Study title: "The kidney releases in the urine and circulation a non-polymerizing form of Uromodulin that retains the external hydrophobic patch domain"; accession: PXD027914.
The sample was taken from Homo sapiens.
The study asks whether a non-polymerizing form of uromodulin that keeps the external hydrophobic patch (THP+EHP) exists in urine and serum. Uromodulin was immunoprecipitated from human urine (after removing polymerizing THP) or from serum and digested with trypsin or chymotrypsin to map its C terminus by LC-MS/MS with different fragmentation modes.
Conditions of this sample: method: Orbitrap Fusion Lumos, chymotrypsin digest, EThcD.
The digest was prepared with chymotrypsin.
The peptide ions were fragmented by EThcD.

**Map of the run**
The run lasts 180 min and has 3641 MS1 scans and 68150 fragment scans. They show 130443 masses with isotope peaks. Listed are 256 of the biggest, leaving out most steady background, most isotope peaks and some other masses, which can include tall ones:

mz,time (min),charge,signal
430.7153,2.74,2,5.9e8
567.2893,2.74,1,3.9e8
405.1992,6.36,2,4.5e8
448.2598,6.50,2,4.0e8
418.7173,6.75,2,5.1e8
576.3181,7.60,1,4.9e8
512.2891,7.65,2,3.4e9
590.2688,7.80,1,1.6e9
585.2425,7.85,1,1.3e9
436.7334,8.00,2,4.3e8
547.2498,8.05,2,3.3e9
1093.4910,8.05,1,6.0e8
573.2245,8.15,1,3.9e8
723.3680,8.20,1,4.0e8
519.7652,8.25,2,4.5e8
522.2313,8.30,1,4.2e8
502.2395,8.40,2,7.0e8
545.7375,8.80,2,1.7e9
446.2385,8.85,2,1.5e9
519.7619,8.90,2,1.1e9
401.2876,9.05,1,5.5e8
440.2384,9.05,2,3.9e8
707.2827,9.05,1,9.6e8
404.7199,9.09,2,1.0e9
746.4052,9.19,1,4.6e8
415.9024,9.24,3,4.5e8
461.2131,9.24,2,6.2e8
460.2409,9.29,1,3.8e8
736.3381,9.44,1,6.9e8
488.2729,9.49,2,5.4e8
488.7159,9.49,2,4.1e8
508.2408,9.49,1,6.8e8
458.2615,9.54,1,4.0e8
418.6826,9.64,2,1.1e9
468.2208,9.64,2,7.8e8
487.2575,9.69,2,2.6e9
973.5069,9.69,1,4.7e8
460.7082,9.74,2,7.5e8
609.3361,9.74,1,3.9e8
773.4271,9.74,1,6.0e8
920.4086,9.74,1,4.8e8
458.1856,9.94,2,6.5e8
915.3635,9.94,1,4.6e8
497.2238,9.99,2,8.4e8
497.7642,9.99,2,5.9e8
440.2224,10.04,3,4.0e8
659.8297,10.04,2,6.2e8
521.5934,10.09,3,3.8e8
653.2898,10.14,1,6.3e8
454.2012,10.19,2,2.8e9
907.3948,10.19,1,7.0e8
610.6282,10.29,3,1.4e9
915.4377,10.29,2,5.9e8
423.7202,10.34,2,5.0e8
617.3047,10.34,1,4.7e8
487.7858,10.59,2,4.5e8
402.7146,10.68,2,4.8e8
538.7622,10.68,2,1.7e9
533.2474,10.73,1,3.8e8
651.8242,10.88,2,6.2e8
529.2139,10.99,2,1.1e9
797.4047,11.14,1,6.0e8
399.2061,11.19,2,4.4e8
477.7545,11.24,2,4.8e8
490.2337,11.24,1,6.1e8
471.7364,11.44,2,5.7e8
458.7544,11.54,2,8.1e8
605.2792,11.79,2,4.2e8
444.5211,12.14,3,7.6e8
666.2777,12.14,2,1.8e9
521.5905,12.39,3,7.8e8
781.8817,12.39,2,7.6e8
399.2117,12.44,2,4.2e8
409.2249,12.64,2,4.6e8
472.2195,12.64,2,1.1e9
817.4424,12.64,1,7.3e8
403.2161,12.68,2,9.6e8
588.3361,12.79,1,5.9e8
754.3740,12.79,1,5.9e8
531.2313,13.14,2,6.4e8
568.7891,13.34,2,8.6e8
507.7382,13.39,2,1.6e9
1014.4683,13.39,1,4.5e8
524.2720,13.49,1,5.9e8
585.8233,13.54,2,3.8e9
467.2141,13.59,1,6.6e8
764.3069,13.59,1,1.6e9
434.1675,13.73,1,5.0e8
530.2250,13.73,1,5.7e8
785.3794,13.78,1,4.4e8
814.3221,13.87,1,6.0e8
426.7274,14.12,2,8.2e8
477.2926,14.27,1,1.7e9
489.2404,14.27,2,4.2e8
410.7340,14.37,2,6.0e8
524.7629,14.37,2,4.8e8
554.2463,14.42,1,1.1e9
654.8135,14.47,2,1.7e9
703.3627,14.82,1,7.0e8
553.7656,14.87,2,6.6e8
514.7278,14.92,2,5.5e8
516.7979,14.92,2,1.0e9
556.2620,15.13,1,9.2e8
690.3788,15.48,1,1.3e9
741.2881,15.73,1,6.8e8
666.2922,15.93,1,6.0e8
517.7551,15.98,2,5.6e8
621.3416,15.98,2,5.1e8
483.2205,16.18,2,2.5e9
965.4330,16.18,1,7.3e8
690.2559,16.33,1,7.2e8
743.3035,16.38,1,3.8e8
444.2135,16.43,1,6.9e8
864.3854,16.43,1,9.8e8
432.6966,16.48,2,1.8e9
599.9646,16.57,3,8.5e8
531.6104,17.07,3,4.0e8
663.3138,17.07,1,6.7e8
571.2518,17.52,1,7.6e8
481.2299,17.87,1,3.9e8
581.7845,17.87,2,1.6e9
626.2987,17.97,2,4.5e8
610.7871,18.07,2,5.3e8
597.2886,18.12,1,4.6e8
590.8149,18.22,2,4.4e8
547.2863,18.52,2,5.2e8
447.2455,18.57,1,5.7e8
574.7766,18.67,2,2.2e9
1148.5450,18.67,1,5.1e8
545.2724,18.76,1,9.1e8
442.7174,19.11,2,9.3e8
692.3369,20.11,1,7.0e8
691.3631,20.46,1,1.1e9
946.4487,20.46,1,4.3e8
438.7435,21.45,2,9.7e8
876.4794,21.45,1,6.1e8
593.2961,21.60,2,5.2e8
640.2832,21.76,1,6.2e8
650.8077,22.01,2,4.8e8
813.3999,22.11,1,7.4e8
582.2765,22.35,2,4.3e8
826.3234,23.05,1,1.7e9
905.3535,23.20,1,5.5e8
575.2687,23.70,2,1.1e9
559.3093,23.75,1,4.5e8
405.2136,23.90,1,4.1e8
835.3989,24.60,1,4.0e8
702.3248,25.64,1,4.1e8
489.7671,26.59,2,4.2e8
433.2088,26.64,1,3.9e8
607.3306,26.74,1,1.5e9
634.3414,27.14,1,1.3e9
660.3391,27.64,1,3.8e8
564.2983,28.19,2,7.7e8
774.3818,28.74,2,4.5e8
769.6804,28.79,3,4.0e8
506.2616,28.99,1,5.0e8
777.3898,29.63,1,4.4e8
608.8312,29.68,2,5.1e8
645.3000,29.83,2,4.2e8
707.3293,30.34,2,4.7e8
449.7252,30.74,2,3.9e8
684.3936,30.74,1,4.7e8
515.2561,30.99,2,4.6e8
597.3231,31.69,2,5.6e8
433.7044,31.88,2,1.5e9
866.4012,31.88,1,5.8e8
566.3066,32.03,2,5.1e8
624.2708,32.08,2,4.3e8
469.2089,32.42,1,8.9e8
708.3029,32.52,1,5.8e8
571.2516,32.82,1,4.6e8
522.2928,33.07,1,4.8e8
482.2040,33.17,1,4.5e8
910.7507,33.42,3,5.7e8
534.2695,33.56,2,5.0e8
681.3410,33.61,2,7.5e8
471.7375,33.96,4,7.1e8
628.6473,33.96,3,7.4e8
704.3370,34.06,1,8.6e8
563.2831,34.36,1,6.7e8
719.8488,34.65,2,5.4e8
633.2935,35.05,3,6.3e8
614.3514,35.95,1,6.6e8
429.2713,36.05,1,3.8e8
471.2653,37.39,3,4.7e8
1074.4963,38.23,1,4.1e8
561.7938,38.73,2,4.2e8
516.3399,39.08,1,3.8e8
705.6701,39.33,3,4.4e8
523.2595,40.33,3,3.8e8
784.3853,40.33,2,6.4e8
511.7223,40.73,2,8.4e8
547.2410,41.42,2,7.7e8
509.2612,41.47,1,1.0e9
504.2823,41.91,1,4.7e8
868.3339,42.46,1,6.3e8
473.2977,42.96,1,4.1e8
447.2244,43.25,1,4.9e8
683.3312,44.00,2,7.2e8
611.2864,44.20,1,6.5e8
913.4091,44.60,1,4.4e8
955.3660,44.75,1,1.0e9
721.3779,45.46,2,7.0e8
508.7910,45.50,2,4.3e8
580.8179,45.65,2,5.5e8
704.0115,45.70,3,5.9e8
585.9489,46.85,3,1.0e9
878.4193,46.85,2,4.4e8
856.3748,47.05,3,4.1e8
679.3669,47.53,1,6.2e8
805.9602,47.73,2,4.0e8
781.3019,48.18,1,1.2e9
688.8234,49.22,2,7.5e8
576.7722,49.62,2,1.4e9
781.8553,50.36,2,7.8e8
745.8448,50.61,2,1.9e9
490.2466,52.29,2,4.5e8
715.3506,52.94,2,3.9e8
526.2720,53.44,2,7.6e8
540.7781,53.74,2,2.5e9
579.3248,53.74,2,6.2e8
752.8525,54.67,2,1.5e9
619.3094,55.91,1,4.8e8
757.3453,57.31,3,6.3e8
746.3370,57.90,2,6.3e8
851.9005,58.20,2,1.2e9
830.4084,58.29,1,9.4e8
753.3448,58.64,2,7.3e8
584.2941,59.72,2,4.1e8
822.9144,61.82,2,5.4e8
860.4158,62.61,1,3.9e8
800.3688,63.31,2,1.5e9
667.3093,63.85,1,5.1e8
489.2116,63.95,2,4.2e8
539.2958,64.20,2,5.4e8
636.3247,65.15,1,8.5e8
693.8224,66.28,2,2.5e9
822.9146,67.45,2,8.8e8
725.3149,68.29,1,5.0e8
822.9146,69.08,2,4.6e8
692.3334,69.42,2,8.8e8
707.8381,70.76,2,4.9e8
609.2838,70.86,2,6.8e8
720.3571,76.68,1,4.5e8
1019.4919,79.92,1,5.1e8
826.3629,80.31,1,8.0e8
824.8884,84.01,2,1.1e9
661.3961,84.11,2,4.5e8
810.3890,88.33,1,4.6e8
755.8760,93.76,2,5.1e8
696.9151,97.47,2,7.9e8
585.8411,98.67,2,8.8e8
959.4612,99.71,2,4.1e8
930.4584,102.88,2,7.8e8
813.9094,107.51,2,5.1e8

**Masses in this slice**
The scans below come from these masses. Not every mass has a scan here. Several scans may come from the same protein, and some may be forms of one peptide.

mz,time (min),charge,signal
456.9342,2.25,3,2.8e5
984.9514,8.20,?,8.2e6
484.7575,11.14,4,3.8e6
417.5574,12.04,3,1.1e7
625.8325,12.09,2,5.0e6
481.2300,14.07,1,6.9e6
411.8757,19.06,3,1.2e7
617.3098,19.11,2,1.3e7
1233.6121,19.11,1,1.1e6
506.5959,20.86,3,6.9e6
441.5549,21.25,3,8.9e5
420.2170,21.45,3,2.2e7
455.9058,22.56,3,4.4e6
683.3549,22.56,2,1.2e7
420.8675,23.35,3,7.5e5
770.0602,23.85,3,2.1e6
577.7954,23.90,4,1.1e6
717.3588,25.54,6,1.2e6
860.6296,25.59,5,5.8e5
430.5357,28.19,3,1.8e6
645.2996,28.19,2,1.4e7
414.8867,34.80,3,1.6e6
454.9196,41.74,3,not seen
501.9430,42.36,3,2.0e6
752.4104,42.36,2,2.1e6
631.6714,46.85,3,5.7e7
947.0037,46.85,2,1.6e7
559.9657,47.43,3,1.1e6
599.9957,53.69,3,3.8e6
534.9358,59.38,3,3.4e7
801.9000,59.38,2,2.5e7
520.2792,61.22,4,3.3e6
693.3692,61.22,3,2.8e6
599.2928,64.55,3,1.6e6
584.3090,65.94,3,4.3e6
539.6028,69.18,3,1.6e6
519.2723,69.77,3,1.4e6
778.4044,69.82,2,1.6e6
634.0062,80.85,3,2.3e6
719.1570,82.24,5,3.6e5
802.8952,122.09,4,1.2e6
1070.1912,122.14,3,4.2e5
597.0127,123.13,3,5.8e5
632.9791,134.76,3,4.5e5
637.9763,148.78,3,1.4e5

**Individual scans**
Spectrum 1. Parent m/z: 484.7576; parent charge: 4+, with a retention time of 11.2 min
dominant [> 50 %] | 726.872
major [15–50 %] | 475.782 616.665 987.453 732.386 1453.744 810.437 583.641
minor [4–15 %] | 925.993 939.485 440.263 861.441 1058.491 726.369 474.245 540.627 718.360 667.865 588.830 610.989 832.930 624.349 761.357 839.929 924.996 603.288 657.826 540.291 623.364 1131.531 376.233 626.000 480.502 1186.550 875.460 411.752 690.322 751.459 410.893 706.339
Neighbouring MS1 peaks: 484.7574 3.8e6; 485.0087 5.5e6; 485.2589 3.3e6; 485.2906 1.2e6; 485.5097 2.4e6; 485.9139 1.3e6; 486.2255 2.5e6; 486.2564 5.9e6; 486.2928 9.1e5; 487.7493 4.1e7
What each peak is: -
Rank 1: unassigned

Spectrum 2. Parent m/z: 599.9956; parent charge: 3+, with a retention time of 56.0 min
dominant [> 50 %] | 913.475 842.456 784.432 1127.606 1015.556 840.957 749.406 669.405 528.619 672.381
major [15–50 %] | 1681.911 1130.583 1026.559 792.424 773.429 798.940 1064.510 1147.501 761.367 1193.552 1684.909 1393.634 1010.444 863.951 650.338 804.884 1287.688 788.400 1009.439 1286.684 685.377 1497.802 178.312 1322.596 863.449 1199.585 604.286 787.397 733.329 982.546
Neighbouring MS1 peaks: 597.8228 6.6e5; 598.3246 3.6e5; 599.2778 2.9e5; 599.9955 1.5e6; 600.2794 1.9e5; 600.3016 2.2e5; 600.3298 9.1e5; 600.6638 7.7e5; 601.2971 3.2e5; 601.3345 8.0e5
What each peak is:
913.475 c(8)
842.456 c(15)^2+
784.432 c(7)
1127.606 c(10)
1015.556 z(9)
840.957 z(15)^2+
749.406 c(13)^2+
669.405 c(6)
528.619 y(14)^3+
672.381 z(6)
1681.911 z(15)+H
1130.583 z(10)
1026.559 c(9)
792.424 y(14)^2+
773.429 z(7)
798.940 c(14)^2+
1287.688 z(11)+H
1286.684 z(11)
685.377 c(12)^2+
1497.802 c(13)
Rank 1: TLPPSRDELTKNQVSL - secure
Protein: Immunoglobulin gamma-1 heavy chain (P0DOX5) (or a close relative)

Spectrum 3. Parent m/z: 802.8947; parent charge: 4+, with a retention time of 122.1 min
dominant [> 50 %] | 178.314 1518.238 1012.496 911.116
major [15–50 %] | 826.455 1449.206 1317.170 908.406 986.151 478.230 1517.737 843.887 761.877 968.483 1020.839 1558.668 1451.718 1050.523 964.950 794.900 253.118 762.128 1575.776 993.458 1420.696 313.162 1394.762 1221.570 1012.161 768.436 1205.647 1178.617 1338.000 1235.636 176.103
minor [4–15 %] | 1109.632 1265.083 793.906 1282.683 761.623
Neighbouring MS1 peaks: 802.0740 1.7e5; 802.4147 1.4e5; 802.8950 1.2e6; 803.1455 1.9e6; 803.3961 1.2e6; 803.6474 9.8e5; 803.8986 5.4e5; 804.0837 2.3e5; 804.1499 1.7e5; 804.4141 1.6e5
What each peak is:
1518.238 z(29)^2+ 13C
1012.496 z(29)^3+ 13C
911.116 b(26)^3+
826.455 c(16)^2+
1449.206 z(28)^2+
1317.170 c(25)^2+
908.406 z(17)^2+
986.151 b(29)^3+
478.230 y(5)
1517.737 z(29)^2+
843.887 z(16)^2+
1020.839 c(30)^3+
1558.668 z(15)
1451.718 c(28)^2+
964.950 z(18)^2+
253.118 y(2)
993.458 z(19)^2+
1420.696 z(27)^2+
313.162 c(3)
1394.762 c(14)
1221.570 z(23)^2+
1012.161 z(29)^3+
768.436 c(8)
1178.617 c(23)^2+
1235.636 c(24)^2+
176.103 c(2)
1109.632 c(11)
1265.083 z(24)^2+
Rank 1: TGHGIVVSILDDGIEKNHPDLAGNYDPGASF - secure
Protein: Furin (FURIN, P09958)

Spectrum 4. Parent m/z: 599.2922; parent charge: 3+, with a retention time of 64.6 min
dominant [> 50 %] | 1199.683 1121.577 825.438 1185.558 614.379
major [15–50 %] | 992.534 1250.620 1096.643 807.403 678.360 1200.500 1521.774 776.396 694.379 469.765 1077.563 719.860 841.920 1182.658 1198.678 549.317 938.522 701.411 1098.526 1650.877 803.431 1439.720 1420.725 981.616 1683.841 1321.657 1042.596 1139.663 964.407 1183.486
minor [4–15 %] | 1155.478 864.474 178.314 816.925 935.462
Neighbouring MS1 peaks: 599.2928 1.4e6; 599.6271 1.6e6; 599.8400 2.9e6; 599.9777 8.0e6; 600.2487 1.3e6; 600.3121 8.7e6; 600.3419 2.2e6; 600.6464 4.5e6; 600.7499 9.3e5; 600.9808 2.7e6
What each peak is: -
Rank 1: FDTAGQEDYDRLRPL - uncertain
Protein: Cell division control protein 42 homolog (CDC42, P60953), if the peptide is right

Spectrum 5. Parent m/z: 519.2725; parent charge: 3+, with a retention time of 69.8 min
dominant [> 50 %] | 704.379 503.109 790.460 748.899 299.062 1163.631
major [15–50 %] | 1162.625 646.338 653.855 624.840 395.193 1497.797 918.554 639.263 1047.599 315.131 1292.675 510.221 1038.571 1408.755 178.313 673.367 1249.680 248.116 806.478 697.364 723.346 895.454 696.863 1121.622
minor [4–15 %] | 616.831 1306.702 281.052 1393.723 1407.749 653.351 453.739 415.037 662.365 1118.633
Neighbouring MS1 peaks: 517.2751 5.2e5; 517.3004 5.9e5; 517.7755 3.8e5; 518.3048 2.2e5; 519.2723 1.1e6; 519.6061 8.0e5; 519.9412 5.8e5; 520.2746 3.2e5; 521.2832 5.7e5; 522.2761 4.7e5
What each peak is:
704.379 c(12)^2+
790.460 z(7)
1163.631 z(10)+H
1162.625 z(10)
646.338 z(11)^2+
653.855 c(11)^2+
395.193 c(3)
918.554 z(8)
639.263 c(5)
1047.599 z(9)
1292.675 z(11)+H
510.221 c(4)
1249.680 c(10)
806.478 y(7)
697.364 z(12)^2+ 13C
895.454 c(7)
696.863 z(12)^2+
1121.622 c(9)
616.831 b(10)^2+
1306.702 c(11)
1393.723 z(12)+H
1407.749 c(12)
662.365 z(6)
Rank 1: FTEDEKKLIQGTF - secure
Protein: Klotho (KL, Q9UEF7)

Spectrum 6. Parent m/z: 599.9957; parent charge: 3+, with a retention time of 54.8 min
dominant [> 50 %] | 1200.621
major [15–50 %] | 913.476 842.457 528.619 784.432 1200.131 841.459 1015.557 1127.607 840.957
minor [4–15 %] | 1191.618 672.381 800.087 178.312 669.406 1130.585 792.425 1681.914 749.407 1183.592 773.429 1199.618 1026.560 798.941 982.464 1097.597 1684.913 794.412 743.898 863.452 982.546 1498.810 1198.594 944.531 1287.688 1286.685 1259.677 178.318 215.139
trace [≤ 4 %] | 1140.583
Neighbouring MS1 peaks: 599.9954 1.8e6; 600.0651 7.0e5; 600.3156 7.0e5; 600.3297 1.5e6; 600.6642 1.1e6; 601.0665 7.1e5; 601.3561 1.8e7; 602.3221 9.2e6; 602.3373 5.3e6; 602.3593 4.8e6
The same precursor as scan 2. Shared peaks include scan 2's y(14)^2+, y(14)^3+, z(6), z(7), z(9), z(10), z(11) and z(15)^2+.
What each peak is:
913.476 c(8)
842.457 c(15)^2+
528.619 y(14)^3+
784.432 c(7)
841.459 z(15)^2+ 13C
1015.557 z(9)
1127.607 c(10)
840.957 z(15)^2+
672.381 z(6)
669.406 c(6)
1130.585 z(10)
792.425 y(14)^2+
1681.914 z(15)+H
749.407 c(13)^2+
773.429 z(7)
1026.560 c(9)
798.941 c(14)^2+
743.898 y(13)^2+
1287.688 z(11)+H
1286.685 z(11)
215.139 b(2)
Rank 1: TLPPSRDELTKNQVSL - secure
Protein: Immunoglobulin gamma-1 heavy chain (P0DOX5) (or a close relative)

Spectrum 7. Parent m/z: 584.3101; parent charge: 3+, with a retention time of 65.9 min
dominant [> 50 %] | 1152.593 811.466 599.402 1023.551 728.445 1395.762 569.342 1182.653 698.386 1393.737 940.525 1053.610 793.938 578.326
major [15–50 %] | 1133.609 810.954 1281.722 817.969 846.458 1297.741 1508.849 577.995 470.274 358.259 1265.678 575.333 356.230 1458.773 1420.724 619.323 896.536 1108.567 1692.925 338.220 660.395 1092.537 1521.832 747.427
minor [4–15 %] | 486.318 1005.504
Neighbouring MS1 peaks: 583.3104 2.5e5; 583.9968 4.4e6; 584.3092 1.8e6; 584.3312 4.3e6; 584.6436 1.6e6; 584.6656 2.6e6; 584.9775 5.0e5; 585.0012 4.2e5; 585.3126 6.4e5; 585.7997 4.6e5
What each peak is:
793.938 c(14)^2+
1133.609 c(10)
1458.773 c(13)
1420.724 z(12)+H
619.323 z(5)
660.395 c(6)
1092.537 z(9)
747.427 c(7)
1005.504 z(8)
Rank 1: TTILVDSEKEDPIKY - probable
Protein: Klotho (KL, Q9UEF7)

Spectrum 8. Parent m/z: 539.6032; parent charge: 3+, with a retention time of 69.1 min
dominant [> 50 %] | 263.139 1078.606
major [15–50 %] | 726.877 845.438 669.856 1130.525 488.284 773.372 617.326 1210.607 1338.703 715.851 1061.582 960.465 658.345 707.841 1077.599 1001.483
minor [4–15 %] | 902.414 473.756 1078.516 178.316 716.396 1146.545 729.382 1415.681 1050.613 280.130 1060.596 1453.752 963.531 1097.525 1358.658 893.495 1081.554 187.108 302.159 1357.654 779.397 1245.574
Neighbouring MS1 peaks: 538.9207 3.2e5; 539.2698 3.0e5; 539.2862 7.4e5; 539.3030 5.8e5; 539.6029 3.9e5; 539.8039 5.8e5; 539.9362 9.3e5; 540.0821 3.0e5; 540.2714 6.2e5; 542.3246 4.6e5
What each peak is:
726.877 c(13)^2+
845.438 c(8)
669.856 c(12)^2+
1130.525 z(9)
488.284 c(5)
773.372 z(6)
617.326 c(6)
1210.607 c(11)
1338.703 c(12)
715.851 y(12)^2+
960.465 c(9)
658.345 z(5)
707.841 z(12)^2+
1001.483 z(8)
902.414 z(7)
716.396 c(7)
1146.545 y(9)
1415.681 z(12)+H
1097.525 c(10)
1358.658 z(11)+H
187.108 b(2)
1357.654 z(11)
1245.574 z(10)+H
Rank 1: SVGLNEVEDHIKNY - secure
Protein: Solute carrier family 12 member 3 (SLC12A3, P55017)

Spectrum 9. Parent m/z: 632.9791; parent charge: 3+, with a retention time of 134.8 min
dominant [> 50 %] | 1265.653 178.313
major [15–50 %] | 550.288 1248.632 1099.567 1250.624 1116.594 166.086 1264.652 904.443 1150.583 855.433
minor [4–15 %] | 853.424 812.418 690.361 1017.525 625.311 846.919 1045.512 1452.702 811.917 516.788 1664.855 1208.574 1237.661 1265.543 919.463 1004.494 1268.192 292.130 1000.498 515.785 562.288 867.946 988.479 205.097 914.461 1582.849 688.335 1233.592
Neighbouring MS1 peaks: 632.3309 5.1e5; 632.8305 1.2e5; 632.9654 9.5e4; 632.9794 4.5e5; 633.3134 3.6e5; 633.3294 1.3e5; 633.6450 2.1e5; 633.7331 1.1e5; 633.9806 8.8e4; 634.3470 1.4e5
What each peak is:
855.433 c(15)^2+
853.424 c(7)
812.418 c(14)^2+ 13C
690.361 c(6)
846.919 b(15)^2+
1045.512 z(9)
1452.702 z(12)+H
811.917 c(14)^2+
1664.855 z(14)+H
1208.574 z(10)
292.130 y(2)
1000.498 c(8)
205.097 y(1)
914.461 y(8)
Rank 1: GC[+57.0215]LVKDYFPEPVTVSW - probable
Protein: Immunoglobulin gamma-1 heavy chain (P0DOX5) (or a close relative)

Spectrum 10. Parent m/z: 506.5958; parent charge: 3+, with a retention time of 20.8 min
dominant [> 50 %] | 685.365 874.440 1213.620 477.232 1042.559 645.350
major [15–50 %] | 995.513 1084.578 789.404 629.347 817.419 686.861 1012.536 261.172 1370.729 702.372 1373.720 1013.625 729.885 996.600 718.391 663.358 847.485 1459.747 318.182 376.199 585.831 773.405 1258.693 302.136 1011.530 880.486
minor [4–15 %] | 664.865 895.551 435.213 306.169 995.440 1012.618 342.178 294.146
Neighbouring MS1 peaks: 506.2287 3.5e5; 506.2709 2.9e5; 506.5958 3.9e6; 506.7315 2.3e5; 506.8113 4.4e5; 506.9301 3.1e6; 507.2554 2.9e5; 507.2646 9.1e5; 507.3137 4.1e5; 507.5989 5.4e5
What each peak is:
685.365 c(12)^2+
874.440 c(8)
1213.620 c(11)
477.232 c(4)
1042.559 z(9)
645.350 z(5)
1084.578 c(10)
789.404 z(7)
629.347 z(11)^2+
817.419 c(7)
686.861 z(12)^2+
1370.729 y(12)-H2O
702.372 z(6)
1373.720 z(12)+H
718.391 y(6)
585.831 z(10)^2+
1258.693 z(11)+H
435.213 z(3)
306.169 z(2)
Rank 1: EDSKRPSGIPERF - secure
Protein: Immunoglobulin lambda variable 3-10 (IGLV3-10, A0A075B6K4)

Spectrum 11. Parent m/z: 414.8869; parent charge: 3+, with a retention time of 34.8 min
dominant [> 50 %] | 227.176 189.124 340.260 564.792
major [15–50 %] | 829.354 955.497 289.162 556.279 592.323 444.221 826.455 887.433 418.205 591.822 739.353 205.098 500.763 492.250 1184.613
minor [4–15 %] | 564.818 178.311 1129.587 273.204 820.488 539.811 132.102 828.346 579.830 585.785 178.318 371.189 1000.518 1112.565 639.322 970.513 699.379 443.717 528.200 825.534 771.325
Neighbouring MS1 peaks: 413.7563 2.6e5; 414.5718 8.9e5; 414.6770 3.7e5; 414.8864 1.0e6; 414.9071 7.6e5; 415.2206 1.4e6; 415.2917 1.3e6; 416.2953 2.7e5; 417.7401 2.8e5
What each peak is:
564.792 c(9)^2+
955.497 z(8)
289.162 c(2)
556.279 b(9)^2+
444.221 c(7)^2+
826.455 z(7)
887.433 c(7)
418.205 c(3)
500.763 c(8)^2+
492.250 b(8)^2+
132.102 y(1)
1000.518 c(8)
Rank 1: DREREPSLQL - secure
Protein: Protocadherin gamma-C3 (PCDHGC3, Q9UN70)

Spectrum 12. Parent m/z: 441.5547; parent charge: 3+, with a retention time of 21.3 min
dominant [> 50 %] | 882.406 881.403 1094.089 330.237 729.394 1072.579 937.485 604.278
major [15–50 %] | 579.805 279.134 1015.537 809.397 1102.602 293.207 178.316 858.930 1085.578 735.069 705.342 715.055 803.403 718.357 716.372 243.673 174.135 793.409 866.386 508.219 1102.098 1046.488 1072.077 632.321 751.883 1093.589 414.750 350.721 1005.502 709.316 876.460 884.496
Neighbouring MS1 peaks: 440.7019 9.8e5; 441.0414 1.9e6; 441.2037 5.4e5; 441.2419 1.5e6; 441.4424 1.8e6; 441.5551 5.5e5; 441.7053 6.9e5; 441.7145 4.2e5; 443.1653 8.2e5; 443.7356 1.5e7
Against scan 7, this peptide measures about 428.27 Da lighter. The peaks in common include scan 7's z(8). Moved by the same mass, divided by the ion's charge: scan 7's c(10) to 705.342 (c(6) here), c(14)^2+ to 579.805 (c(10)^2+ here).
What each peak is:
579.805 c(10)^2+
705.342 c(6)
1005.502 z(8)
876.460 z(7)
Rank 1: VDSEKEDPIKY - probable
Protein: Klotho (KL, Q9UEF7)

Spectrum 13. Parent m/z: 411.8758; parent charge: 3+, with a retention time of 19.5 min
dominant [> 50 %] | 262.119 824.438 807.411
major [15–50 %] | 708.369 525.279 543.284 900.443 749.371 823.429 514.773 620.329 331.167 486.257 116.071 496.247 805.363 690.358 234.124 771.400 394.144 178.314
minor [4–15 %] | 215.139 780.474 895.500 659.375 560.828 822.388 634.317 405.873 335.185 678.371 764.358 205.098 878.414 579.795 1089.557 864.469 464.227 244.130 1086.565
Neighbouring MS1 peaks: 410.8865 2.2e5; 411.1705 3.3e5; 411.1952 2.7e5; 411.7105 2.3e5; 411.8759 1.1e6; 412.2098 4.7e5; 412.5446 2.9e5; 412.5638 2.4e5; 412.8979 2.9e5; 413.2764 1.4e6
What each peak is:
543.284 c(9)^2+
900.443 c(7)
749.371 z(6)
514.773 c(8)^2+
620.329 z(5)
331.167 y(8)^3+
486.257 c(4)
496.247 y(8)^2+
771.400 c(6)
215.139 a(2)
405.873 p-H2O^3+
335.185 z(3)
205.098 y(2)-H2O
878.414 z(7)
1089.557 z(9)+H
464.227 z(4)
1086.565 y(9)-H2O
Rank 1: EIPEEREKGF - secure
Protein: Protocadherin gamma-C3 (PCDHGC3, Q9UN70)

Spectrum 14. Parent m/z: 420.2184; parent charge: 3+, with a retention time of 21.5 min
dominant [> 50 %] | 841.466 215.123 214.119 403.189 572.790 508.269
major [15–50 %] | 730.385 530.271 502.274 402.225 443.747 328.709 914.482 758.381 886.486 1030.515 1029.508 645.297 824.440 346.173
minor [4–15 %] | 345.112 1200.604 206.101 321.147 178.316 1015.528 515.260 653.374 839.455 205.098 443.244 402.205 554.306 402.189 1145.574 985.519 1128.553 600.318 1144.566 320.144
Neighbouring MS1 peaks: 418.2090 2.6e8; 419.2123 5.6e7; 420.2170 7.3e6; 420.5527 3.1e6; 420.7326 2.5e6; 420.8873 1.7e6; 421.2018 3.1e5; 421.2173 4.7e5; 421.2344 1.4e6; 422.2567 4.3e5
What each peak is:
214.119 b(2)
572.790 c(9)^2+
508.269 c(8)^2+
730.385 c(6)
530.271 z(4)
502.274 c(4)
443.747 c(7)^2+
914.482 z(7)
758.381 z(6)
886.486 c(7)
1030.515 z(8)+H
1029.508 z(8)
645.297 z(5)
346.173 c(3)
1015.528 c(8)
515.260 z(8)^2+
1145.574 c(9) 13C
1144.566 c(9)
Rank 1: VNDRLDREEL - secure
Protein: Protocadherin gamma-C3 (PCDHGC3, Q9UN70)

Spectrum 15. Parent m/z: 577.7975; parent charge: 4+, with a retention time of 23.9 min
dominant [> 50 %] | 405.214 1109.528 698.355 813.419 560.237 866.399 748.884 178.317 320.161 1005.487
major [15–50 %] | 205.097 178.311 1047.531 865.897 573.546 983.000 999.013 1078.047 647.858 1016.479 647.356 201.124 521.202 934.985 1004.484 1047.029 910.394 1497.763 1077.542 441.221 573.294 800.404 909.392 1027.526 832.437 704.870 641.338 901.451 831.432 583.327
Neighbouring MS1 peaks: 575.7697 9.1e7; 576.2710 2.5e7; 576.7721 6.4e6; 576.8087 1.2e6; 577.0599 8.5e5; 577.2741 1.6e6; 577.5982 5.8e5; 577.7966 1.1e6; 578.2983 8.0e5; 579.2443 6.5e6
What each peak is:
698.355 c(19)^3+
813.419 c(8)
748.884 z(13)^2+
1047.531 c(19)^2+ 13C
573.546 p-NH3^4+
983.000 c(18)^2+
999.013 z(18)^2+
1078.047 z(20)^2+
647.858 c(12)^2+ 13C
1016.479 z(9)
647.356 c(12)^2+
201.124 IS internal
934.985 z(17)^2+
1047.029 c(19)^2+
1497.763 z(13)+H
1077.542 y(20)-NH3^2+
441.221 c(4)
573.294 p-H2O^4+
800.404 z(7)
1027.526 z(19)^2+
704.870 c(13)^2+
641.338 c(6)
901.451 z(8)
583.327 c(11)^2+
Rank 1: HTGQISTARPVQDTDSPRQTL - secure
Protein: Protocadherin gamma-C3 (PCDHGC3, Q9UN70)

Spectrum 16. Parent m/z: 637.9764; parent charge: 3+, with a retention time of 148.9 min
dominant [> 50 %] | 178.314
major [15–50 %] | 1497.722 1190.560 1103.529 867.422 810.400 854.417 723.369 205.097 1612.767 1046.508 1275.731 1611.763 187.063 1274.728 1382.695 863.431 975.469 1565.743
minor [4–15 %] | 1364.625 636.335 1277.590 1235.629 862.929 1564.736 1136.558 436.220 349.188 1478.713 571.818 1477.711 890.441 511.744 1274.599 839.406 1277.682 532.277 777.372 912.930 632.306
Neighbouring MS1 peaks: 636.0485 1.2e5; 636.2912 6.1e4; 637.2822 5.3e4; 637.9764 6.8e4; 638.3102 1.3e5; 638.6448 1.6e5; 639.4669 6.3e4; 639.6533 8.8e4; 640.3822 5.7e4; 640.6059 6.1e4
What each peak is:
1497.722 c(15)
1190.560 z(11)
1103.529 z(10)
867.422 c(9)
810.400 c(8)
723.369 c(7)
205.097 y(1)
1612.767 c(16) 13C
1046.508 z(9)
1611.763 c(16)
1382.695 c(14)
975.469 z(8)
1565.743 z(15)+H
1364.625 z(13)
636.335 c(6)
1277.590 z(12)
1235.629 c(13)
1564.736 z(15)
1136.558 c(12)
436.220 c(4)
349.188 c(3)
1478.713 z(14)+H
1477.711 z(14)
890.441 y(7)
532.277 b(5)
777.372 z(6)
632.306 p-NH3^3+
Rank 1: AYPSISSSGATPVFDNIW - secure
Protein: Pepsin A-4 (PGA4, P0DJD7) (or a close relative)

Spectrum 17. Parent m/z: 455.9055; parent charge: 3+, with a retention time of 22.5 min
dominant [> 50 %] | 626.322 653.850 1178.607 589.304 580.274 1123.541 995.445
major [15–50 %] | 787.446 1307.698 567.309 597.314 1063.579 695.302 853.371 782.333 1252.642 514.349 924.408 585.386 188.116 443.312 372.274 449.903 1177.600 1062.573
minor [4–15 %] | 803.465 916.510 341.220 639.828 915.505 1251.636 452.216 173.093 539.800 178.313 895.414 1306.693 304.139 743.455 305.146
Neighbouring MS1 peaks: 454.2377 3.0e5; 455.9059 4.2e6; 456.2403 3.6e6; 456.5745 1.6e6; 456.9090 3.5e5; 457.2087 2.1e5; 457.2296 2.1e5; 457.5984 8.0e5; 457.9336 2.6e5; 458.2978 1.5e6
What each peak is:
626.322 c(12)^2+
1178.607 z(11)+H
589.304 z(11)^2+
580.274 c(5)
1123.541 c(11)
995.445 c(10)
787.446 z(8)
597.314 y(11)^2+
1063.579 z(10)+H
695.302 c(6)
853.371 c(8)
782.333 c(7)
514.349 z(5)
924.408 c(9)
585.386 z(6)
443.312 z(4)
372.274 z(3)
449.903 p-H2O^3+
1177.600 z(11)
1062.573 z(10)
803.465 y(8)
916.510 z(9)+H
639.828 z(12)^2+
915.505 z(9)
1251.636 c(12)
452.216 c(4)
173.093 b(2)
539.800 y(10)^2+
304.139 c(3)-H
305.146 c(3)
Rank 1: ATDFQDSAAAKKL - secure
Protein: Alpha-1-antichymotrypsin (SERPINA3, P01011)

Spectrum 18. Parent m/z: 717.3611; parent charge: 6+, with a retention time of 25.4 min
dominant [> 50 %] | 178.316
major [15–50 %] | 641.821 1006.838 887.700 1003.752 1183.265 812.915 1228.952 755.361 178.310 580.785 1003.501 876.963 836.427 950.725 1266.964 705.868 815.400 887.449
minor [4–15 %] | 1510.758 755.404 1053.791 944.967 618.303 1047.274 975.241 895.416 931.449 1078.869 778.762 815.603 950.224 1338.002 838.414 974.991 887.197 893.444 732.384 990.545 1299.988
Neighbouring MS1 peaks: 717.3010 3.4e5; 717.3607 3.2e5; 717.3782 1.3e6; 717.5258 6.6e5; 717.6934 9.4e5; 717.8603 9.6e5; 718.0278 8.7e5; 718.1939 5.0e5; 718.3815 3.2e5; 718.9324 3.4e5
What each peak is:
641.821 c(11)^2+
1006.838 z(26)^3+
812.915 c(14)^2+
755.361 c(6)
876.963 c(15)^2+
705.868 c(12)^2+
755.404 c(13)^2+
618.303 c(5)
778.762 c(20)^3+
990.545 c(17)^2+
Rank 1: IC[+57.0215]NVNHKPSNTKVDKKVEPKSC[+57.0215]DKTHTC[+57.0215]PPC[+57.0215]PAPELL - probable
Protein: Immunoglobulin gamma-1 heavy chain (P0DOX5) (or a close relative)

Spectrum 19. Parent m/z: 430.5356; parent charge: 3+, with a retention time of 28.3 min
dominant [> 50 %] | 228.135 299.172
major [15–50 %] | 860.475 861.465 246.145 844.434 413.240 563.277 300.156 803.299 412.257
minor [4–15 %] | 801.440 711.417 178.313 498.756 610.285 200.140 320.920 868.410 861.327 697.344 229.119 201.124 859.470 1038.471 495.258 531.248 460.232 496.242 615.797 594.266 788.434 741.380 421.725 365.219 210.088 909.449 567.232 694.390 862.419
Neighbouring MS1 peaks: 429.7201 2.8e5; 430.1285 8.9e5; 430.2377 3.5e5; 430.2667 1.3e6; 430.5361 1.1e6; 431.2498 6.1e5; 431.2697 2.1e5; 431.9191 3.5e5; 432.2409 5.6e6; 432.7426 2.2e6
What each peak is:
563.277 c(9)^2+
498.756 c(8)^2+
610.285 y(5)
868.410 c(7)
697.344 c(5)
496.242 y(4)
594.266 z(5)
909.449 y(7)
567.232 b(4)
Rank 1: HQDWLNGKEY - probable
Protein: Immunoglobulin gamma-1 heavy chain (P0DOX5) (or a close relative)

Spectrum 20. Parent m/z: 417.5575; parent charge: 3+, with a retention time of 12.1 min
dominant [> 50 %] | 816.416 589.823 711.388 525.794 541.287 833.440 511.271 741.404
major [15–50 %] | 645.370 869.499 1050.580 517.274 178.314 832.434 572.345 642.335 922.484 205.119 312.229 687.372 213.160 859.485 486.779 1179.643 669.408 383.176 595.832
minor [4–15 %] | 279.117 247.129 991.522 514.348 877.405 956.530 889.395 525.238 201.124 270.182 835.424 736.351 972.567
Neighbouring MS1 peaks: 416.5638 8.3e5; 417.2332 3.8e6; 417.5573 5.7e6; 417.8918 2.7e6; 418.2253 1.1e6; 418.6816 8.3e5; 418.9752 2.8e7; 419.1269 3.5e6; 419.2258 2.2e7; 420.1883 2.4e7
What each peak is:
589.823 c(10)^2+
711.388 c(6)
525.794 c(9)^2+
541.287 z(5)
511.271 c(4)
741.404 z(7)
869.499 z(8)
1050.580 c(9)
642.335 z(6)
922.484 c(8)
486.779 y(9)^2+
383.176 c(3)
279.117 b(2)
956.530 z(9)
201.124 VT internal
Rank 1: FMSKVTNPKQA - secure
Protein: Alpha-1-antichymotrypsin (SERPINA3, P01011)

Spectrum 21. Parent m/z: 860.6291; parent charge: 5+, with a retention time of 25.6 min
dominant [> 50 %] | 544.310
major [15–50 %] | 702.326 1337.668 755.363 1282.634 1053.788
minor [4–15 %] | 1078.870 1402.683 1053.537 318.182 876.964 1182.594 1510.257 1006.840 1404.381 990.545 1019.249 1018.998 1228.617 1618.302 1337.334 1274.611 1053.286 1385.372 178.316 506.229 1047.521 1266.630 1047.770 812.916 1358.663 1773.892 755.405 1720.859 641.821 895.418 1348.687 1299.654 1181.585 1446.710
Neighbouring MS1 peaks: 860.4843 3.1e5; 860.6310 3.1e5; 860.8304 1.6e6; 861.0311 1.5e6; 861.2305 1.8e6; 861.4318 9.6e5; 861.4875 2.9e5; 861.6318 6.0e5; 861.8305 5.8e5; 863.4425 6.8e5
Same neutral mass as scan 18, in a different charge state and at about the same time. Shared peaks include that scan's c(6), c(11)^2+, c(13)^2+, c(14)^2+, c(15)^2+, c(17)^2+ and z(26)^3+.
What each peak is:
1337.668 y(23)-H2O^2+
755.363 c(6)
1282.634 c(11)
876.964 c(15)^2+
1182.594 z(31)^3+
1006.840 z(26)^3+
990.545 c(17)^2+
1337.334 z(35)^3+
1274.611 z(22)^2+
812.916 c(14)^2+
755.405 c(13)^2+
641.821 c(11)^2+
1348.687 c(23)^2+
1181.585 c(10)
Rank 1: IC[+57.0215]NVNHKPSNTKVDKKVEPKSC[+57.0215]DKTHTC[+57.0215]PPC[+57.0215]PAPELL - probable
Protein: Immunoglobulin gamma-1 heavy chain (P0DOX5) (or a close relative)

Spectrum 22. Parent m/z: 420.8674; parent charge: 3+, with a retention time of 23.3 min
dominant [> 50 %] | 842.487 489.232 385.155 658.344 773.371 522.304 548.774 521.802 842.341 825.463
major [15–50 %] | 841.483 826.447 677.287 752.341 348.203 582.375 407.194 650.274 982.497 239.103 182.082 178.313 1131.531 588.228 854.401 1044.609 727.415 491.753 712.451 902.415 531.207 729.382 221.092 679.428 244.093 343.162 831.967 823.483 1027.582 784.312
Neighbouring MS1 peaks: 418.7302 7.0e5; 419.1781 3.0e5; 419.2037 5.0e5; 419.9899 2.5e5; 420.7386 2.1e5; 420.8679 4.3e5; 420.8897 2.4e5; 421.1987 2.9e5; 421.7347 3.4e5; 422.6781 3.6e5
Against scan 8, the neutral mass is about 356.21 Da lighter. The peaks in common include that scan's z(5), z(6) and z(7). Moved by the same mass, divided by the ion's charge: that scan's c(8) to 489.232 (c(4) here), c(11) to 854.401 (c(7) here), c(12) to 982.497 (c(8) here), c(12)^2+ to 491.753 (c(8)^2+ here), c(13)^2+ to 548.774 (c(9)^2+ here).
What each peak is:
489.232 c(4)
658.344 z(5)
773.371 z(6)
548.774 c(9)^2+
407.194 y(3)-NH3
982.497 c(8)
182.082 y(1)
1131.531 z(9)+H
854.401 c(7)
491.753 c(8)^2+
902.415 z(7)
244.093 b(2)
343.162 b(3)
Rank 1: NEVEDHIKNY - secure
Protein: Solute carrier family 12 member 3 (SLC12A3, P55017)

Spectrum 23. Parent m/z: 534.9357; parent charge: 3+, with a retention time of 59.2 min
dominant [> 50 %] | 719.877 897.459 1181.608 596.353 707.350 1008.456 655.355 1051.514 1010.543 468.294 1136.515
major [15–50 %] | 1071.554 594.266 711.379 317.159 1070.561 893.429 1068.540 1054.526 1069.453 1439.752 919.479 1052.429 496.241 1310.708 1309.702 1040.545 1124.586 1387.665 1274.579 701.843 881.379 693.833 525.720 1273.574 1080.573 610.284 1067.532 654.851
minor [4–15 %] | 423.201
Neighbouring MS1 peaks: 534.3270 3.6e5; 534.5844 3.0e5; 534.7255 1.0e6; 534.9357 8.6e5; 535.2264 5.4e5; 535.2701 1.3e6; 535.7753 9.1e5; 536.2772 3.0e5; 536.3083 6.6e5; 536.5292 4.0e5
Relative to scan 19, the neutral mass is about 313.20 Da heavier. The peaks in common include scan 19's y(4), y(5) and z(5). Moved by the same mass, divided by the ion's charge: that scan's c(5) to 1010.543 (c(8) here), c(7) to 1181.608 (c(10) here), c(8)^2+ to 655.355 (c(11)^2+ here), c(9)^2+ to 719.877 (c(12)^2+ here).
What each peak is:
719.877 c(12)^2+
897.459 c(7)
1181.608 c(10)
596.353 c(5)
707.350 z(6)
1008.456 z(8)
655.355 c(11)^2+
1010.543 c(8)
468.294 c(4)
1136.515 z(9)
594.266 z(5)
711.379 c(6)
893.429 z(7)
496.241 y(4)
1310.708 c(11) 13C
1309.702 c(11)
1124.586 c(9)
1387.665 z(11)+H
1274.579 z(10)+H
701.843 y(11)^2+
693.833 z(11)^2+
1273.574 z(10)
610.284 y(5)
423.201 z(3)
Rank 1: TVLHQDWLNGKEY - secure
Protein: Immunoglobulin gamma-1 heavy chain (P0DOX5) (or a close relative)

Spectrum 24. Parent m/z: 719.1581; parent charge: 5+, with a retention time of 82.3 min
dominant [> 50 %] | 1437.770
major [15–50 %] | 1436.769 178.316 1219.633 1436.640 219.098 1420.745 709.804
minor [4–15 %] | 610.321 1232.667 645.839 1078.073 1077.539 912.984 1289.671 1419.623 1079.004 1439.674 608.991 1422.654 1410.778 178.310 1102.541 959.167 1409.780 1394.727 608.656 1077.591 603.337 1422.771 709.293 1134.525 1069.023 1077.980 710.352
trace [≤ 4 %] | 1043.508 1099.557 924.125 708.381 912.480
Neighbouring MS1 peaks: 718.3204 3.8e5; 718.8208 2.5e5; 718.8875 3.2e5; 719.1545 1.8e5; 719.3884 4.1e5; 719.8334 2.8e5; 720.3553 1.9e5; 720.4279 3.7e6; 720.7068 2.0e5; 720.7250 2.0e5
What each peak is: -
Rank 1: unidentified

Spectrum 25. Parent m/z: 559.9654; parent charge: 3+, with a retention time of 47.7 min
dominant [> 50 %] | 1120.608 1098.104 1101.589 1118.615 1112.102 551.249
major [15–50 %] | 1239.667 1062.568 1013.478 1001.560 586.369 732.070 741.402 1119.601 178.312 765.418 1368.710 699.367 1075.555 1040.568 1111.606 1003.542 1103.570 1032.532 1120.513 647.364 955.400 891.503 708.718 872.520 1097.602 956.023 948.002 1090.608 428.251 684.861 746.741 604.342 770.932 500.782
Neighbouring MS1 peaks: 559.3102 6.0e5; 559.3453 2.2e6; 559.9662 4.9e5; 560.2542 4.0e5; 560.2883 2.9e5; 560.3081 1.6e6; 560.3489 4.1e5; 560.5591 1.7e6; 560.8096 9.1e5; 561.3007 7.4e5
What each peak is:
765.418 c(13)^2+
1075.555 z(9)
1032.532 c(9)
647.364 z(5)
604.342 c(5)
Rank 1: SQKDKEVAERVLEF - uncertain
Protein: Klotho (KL, Q9UEF7), if the peptide is right

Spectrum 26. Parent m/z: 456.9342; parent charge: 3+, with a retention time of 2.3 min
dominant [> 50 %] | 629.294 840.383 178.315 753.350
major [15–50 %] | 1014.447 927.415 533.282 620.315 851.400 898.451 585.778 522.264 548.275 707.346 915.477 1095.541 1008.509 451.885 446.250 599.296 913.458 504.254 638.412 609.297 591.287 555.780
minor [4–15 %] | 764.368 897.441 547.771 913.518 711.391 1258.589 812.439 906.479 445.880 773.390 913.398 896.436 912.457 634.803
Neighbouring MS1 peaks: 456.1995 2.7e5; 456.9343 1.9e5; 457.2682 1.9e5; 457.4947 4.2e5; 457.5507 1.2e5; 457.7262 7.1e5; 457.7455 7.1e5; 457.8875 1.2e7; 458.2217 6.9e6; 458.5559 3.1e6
What each peak is:
638.412 c(5)
Rank 1: KKHNLNPARKY - uncertain
Protein: Pepsin A-4 (PGA4, P0DJD7) (or a close relative), if the peptide is right

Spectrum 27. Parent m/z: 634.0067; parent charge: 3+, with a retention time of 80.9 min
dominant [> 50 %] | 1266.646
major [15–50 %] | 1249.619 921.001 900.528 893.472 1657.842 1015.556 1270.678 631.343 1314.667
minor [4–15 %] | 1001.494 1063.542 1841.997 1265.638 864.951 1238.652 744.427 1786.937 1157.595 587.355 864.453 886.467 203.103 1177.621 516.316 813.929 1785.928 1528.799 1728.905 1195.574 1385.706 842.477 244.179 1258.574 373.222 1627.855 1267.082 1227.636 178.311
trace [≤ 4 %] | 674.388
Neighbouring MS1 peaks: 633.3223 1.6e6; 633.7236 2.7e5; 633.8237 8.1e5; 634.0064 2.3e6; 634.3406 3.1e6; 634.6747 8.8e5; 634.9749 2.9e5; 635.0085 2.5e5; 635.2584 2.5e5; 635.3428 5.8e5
What each peak is:
900.528 c(8)
893.472 c(16)^2+
1657.842 c(15)
1015.556 c(9)
1270.678 z(11)
631.343 c(6)
1314.667 c(12)
1001.494 z(9)
864.951 z(15)^2+ 13C
744.427 c(7)
1786.937 c(16) 13C
1157.595 z(10)
587.355 z(5)
864.453 z(15)^2+
886.467 z(8)
516.316 c(5)
813.929 z(14)^2+
1785.928 c(16)
1528.799 c(14)
1728.905 z(15)+H
1385.706 z(12)
244.179 z(2)
373.222 z(3)
1627.855 z(14)+H
1227.636 c(11)
674.388 z(6)
Rank 1: VGTQIDLRDDPSTIEKL - secure
Protein: Cell division control protein 42 homolog (CDC42, P60953)

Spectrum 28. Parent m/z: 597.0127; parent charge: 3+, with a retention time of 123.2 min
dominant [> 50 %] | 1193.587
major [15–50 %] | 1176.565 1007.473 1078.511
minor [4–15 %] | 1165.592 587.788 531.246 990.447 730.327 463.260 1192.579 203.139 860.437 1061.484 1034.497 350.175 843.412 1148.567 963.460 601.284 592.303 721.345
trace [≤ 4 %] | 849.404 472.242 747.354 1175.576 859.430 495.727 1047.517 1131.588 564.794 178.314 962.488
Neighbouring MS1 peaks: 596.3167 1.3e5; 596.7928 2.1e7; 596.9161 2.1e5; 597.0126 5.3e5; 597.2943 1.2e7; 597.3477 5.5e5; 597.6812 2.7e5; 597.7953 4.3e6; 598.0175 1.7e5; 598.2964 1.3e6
What each peak is: -
Rank 1: DGGTPALSASLPIHIKVL - uncertain
Protein: Protocadherin gamma-C3 (PCDHGC3, Q9UN70), if the peptide is right

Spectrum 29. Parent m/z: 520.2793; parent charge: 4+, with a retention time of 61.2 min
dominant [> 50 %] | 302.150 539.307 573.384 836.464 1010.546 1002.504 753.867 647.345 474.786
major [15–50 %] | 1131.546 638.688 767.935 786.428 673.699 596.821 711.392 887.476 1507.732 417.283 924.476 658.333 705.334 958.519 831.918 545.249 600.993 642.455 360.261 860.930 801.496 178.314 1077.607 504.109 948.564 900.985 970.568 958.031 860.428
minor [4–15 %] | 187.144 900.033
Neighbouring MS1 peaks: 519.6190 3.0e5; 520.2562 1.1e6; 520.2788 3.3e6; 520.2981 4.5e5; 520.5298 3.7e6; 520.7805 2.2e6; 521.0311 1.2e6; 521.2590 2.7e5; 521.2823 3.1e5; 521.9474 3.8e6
What each peak is:
539.307 c(9)^2+
573.384 c(5)
836.464 c(14)^2+
1002.504 z(8)
753.867 z(12)^2+
647.345 c(11)^2+
474.786 c(8)^2+
1131.546 z(9)
638.688 c(16)^3+
767.935 c(13)^2+
786.428 z(6)
596.821 c(10)^2+
711.392 c(12)^2+
887.476 z(7)
1507.732 z(12)+H
417.283 c(4)
924.476 z(15)^2+
658.333 z(5)
705.334 y(11)^2+
831.918 z(13)^2+
545.249 z(4)
600.993 c(15)^3+
360.261 c(3)
860.930 z(14)^2+ 13C
801.496 c(7)
1077.607 c(9)
948.564 c(8)
900.985 c(15)^2+
860.428 z(14)^2+
187.144 a(2)
Rank 1: TIKGRLDFEDTKLHEIY - secure
Protein: Protocadherin gamma-C3 (PCDHGC3, Q9UN70)

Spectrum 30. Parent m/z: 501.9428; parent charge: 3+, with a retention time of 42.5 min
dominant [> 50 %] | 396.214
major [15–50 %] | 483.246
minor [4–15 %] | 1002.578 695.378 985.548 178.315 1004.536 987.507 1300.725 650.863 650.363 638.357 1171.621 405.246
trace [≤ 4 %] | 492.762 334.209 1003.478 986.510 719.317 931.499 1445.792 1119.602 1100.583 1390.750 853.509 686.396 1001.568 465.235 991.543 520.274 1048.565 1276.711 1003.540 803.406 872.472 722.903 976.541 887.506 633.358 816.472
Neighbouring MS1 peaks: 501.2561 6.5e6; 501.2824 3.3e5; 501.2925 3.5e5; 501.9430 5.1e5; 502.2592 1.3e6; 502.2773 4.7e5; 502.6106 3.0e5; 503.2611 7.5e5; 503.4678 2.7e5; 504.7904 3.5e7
What each peak is:
695.378 c(14)^2+
1300.725 z(13)+H
650.863 z(13)^2+ 13C
650.363 z(13)^2+
638.357 c(13)^2+
1171.621 z(12)
405.246 c(4)
334.209 c(3)
1119.602 c(12)
1100.583 z(11)
1001.568 y(10)
991.543 c(10)
520.274 c(5)
1048.565 c(11)
872.472 z(9)
633.358 c(6)
Rank 1: TSKADLSGITGARNL - secure
Protein: Alpha-1-antichymotrypsin (SERPINA3, P01011)

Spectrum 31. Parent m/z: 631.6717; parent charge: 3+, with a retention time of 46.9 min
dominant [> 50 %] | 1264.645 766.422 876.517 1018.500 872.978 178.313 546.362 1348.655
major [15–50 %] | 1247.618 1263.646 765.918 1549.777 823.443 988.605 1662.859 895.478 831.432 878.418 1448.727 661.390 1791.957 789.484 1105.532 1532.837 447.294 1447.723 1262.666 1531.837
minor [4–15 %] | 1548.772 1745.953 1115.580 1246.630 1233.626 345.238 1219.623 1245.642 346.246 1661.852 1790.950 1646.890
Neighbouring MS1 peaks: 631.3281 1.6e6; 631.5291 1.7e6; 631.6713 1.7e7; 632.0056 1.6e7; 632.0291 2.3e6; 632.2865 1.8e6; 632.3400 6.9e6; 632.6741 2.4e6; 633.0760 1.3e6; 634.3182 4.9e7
What each peak is:
766.422 c(13)^2+
876.517 c(8)
1018.500 z(8)
872.978 c(15)^2+
546.362 c(5)
1348.655 z(11)
1549.777 z(13)+H
823.443 c(14)^2+
1662.859 z(14)+H
895.478 z(15)^2+
831.432 z(14)^2+
878.418 y(7)
1448.727 z(12)+H
661.390 c(6)
1791.957 z(15)+H 13C
789.484 c(7)
1105.532 z(9)
1532.837 c(13) 13C
447.294 c(4)
1447.723 z(12)
1531.837 c(13)
1548.772 z(13)
1233.626 z(10)
345.238 c(3)-H
346.246 c(3)
1661.852 z(14)
1790.950 z(15)+H
Rank 1: SKLTVDKSRWQQGNVF - secure
Protein: Immunoglobulin gamma-1 heavy chain (P0DOX5) (or a close relative)

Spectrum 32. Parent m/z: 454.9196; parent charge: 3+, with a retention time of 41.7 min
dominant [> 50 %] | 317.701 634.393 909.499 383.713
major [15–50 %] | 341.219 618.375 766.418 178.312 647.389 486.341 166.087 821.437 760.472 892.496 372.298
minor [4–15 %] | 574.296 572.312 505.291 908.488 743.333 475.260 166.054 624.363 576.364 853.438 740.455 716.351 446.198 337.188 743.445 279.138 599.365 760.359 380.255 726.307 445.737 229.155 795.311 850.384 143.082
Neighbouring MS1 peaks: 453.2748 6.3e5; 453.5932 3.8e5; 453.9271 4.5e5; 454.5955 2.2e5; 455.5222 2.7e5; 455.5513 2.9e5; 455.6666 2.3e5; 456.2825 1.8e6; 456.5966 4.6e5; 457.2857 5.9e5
What each peak is:
166.087 y(1)
716.351 z(6)
Rank 1: KLFLETAEKHF - uncertain
Protein: Histo-blood group ABO system transferase (ABO, P16442), if the peptide is right

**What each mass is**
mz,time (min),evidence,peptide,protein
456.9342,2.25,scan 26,KKHNLNPARKY (uncertain),"PGA4 (or a close relative), if the peptide is right"
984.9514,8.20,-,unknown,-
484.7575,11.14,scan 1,unknown,-
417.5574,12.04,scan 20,FMSKVTNPKQA,SERPINA3
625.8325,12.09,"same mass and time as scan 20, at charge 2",FMSKVTNPKQA,SERPINA3
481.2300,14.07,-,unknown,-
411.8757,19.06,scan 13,EIPEEREKGF,PCDHGC3
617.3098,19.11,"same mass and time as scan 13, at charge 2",EIPEEREKGF,PCDHGC3
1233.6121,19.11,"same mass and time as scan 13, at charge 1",EIPEEREKGF,PCDHGC3
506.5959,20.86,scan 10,EDSKRPSGIPERF,IGLV3-10
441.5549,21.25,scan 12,VDSEKEDPIKY,KL
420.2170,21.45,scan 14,VNDRLDREEL,PCDHGC3
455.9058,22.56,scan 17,ATDFQDSAAAKKL,SERPINA3
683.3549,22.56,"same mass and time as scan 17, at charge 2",ATDFQDSAAAKKL,SERPINA3
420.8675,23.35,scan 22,NEVEDHIKNY,SLC12A3
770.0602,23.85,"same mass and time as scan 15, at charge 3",HTGQISTARPVQDTDSPRQTL,PCDHGC3
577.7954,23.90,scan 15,HTGQISTARPVQDTDSPRQTL,PCDHGC3
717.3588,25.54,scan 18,IC[+57.0215]NVNHKPSNTKVDKKVEPKSC[+57.0215]DKTHTC[+57.0215]PPC[+57.0215]PAPELL,Immunoglobulin gamma-1 heavy chain (P0DOX5) (or a close relative)
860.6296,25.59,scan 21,IC[+57.0215]NVNHKPSNTKVDKKVEPKSC[+57.0215]DKTHTC[+57.0215]PPC[+57.0215]PAPELL,Immunoglobulin gamma-1 heavy chain (P0DOX5) (or a close relative)
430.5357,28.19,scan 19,HQDWLNGKEY,Immunoglobulin gamma-1 heavy chain (P0DOX5) (or a close relative)
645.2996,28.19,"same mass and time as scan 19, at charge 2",HQDWLNGKEY,Immunoglobulin gamma-1 heavy chain (P0DOX5) (or a close relative)
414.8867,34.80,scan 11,DREREPSLQL,PCDHGC3
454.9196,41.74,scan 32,KLFLETAEKHF (uncertain),"ABO, if the peptide is right"
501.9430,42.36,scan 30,TSKADLSGITGARNL,SERPINA3
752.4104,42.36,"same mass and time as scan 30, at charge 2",TSKADLSGITGARNL,SERPINA3
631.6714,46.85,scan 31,SKLTVDKSRWQQGNVF,Immunoglobulin gamma-1 heavy chain (P0DOX5) (or a close relative)
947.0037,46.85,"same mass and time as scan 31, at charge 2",SKLTVDKSRWQQGNVF,Immunoglobulin gamma-1 heavy chain (P0DOX5) (or a close relative)
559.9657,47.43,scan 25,SQKDKEVAERVLEF (uncertain),"KL, if the peptide is right"
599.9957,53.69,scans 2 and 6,TLPPSRDELTKNQVSL,Immunoglobulin gamma-1 heavy chain (P0DOX5) (or a close relative)
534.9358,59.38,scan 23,TVLHQDWLNGKEY,Immunoglobulin gamma-1 heavy chain (P0DOX5) (or a close relative)
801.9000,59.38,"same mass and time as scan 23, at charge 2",TVLHQDWLNGKEY,Immunoglobulin gamma-1 heavy chain (P0DOX5) (or a close relative)
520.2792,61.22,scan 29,TIKGRLDFEDTKLHEIY,PCDHGC3
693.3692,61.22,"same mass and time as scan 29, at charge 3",TIKGRLDFEDTKLHEIY,PCDHGC3
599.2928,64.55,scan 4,FDTAGQEDYDRLRPL (uncertain),"CDC42, if the peptide is right"
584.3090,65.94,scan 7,TTILVDSEKEDPIKY,KL
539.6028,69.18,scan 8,SVGLNEVEDHIKNY,SLC12A3
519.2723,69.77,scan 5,FTEDEKKLIQGTF,KL
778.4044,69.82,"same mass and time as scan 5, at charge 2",FTEDEKKLIQGTF,KL
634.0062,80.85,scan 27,VGTQIDLRDDPSTIEKL,CDC42
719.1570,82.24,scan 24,unknown,-
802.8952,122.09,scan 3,TGHGIVVSILDDGIEKNHPDLAGNYDPGASF,FURIN
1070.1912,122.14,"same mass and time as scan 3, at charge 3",TGHGIVVSILDDGIEKNHPDLAGNYDPGASF,FURIN
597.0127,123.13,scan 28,DGGTPALSASLPIHIKVL (uncertain),"PCDHGC3, if the peptide is right"
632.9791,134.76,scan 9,GC[+57.0215]LVKDYFPEPVTVSW,Immunoglobulin gamma-1 heavy chain (P0DOX5) (or a close relative)
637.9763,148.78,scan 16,AYPSISSSGATPVFDNIW,PGA4 (or a close relative)

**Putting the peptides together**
- Scans 2, 6, 9, 18, 19, 21, 23 and 31: 6 peptides of Immunoglobulin gamma-1 heavy chain (P0DOX5). These scans cover residues 145-160, 201-237, 309-321, 352-367 and 410-425 of its 449 residues. Each could also come from a close relative.
- Scans 5, 7 and 12: 3 peptides of Klotho (KL, Q9UEF7). These scans cover residues 789-801 and 810-824 of its 1012 residues. Scan 25 may belong here too.
- Scans 8 and 22: 2 peptides of Solute carrier family 12 member 3 (SLC12A3, P55017). These scans cover residues 628-641 of its 1021 residues.
- Scans 11, 13, 14, 15 and 29: 5 peptides of Protocadherin gamma-C3 (PCDHGC3, Q9UN70). These scans cover residues 36-45, 88-97, 203-212, 305-321 and 624-644 of its 934 residues. Scan 28 may belong here too.
- Scans 17, 20 and 30: 3 peptides of Alpha-1-antichymotrypsin (SERPINA3, P01011). These scans cover residues 167-179, 338-352 and 413-423 of its 423 residues.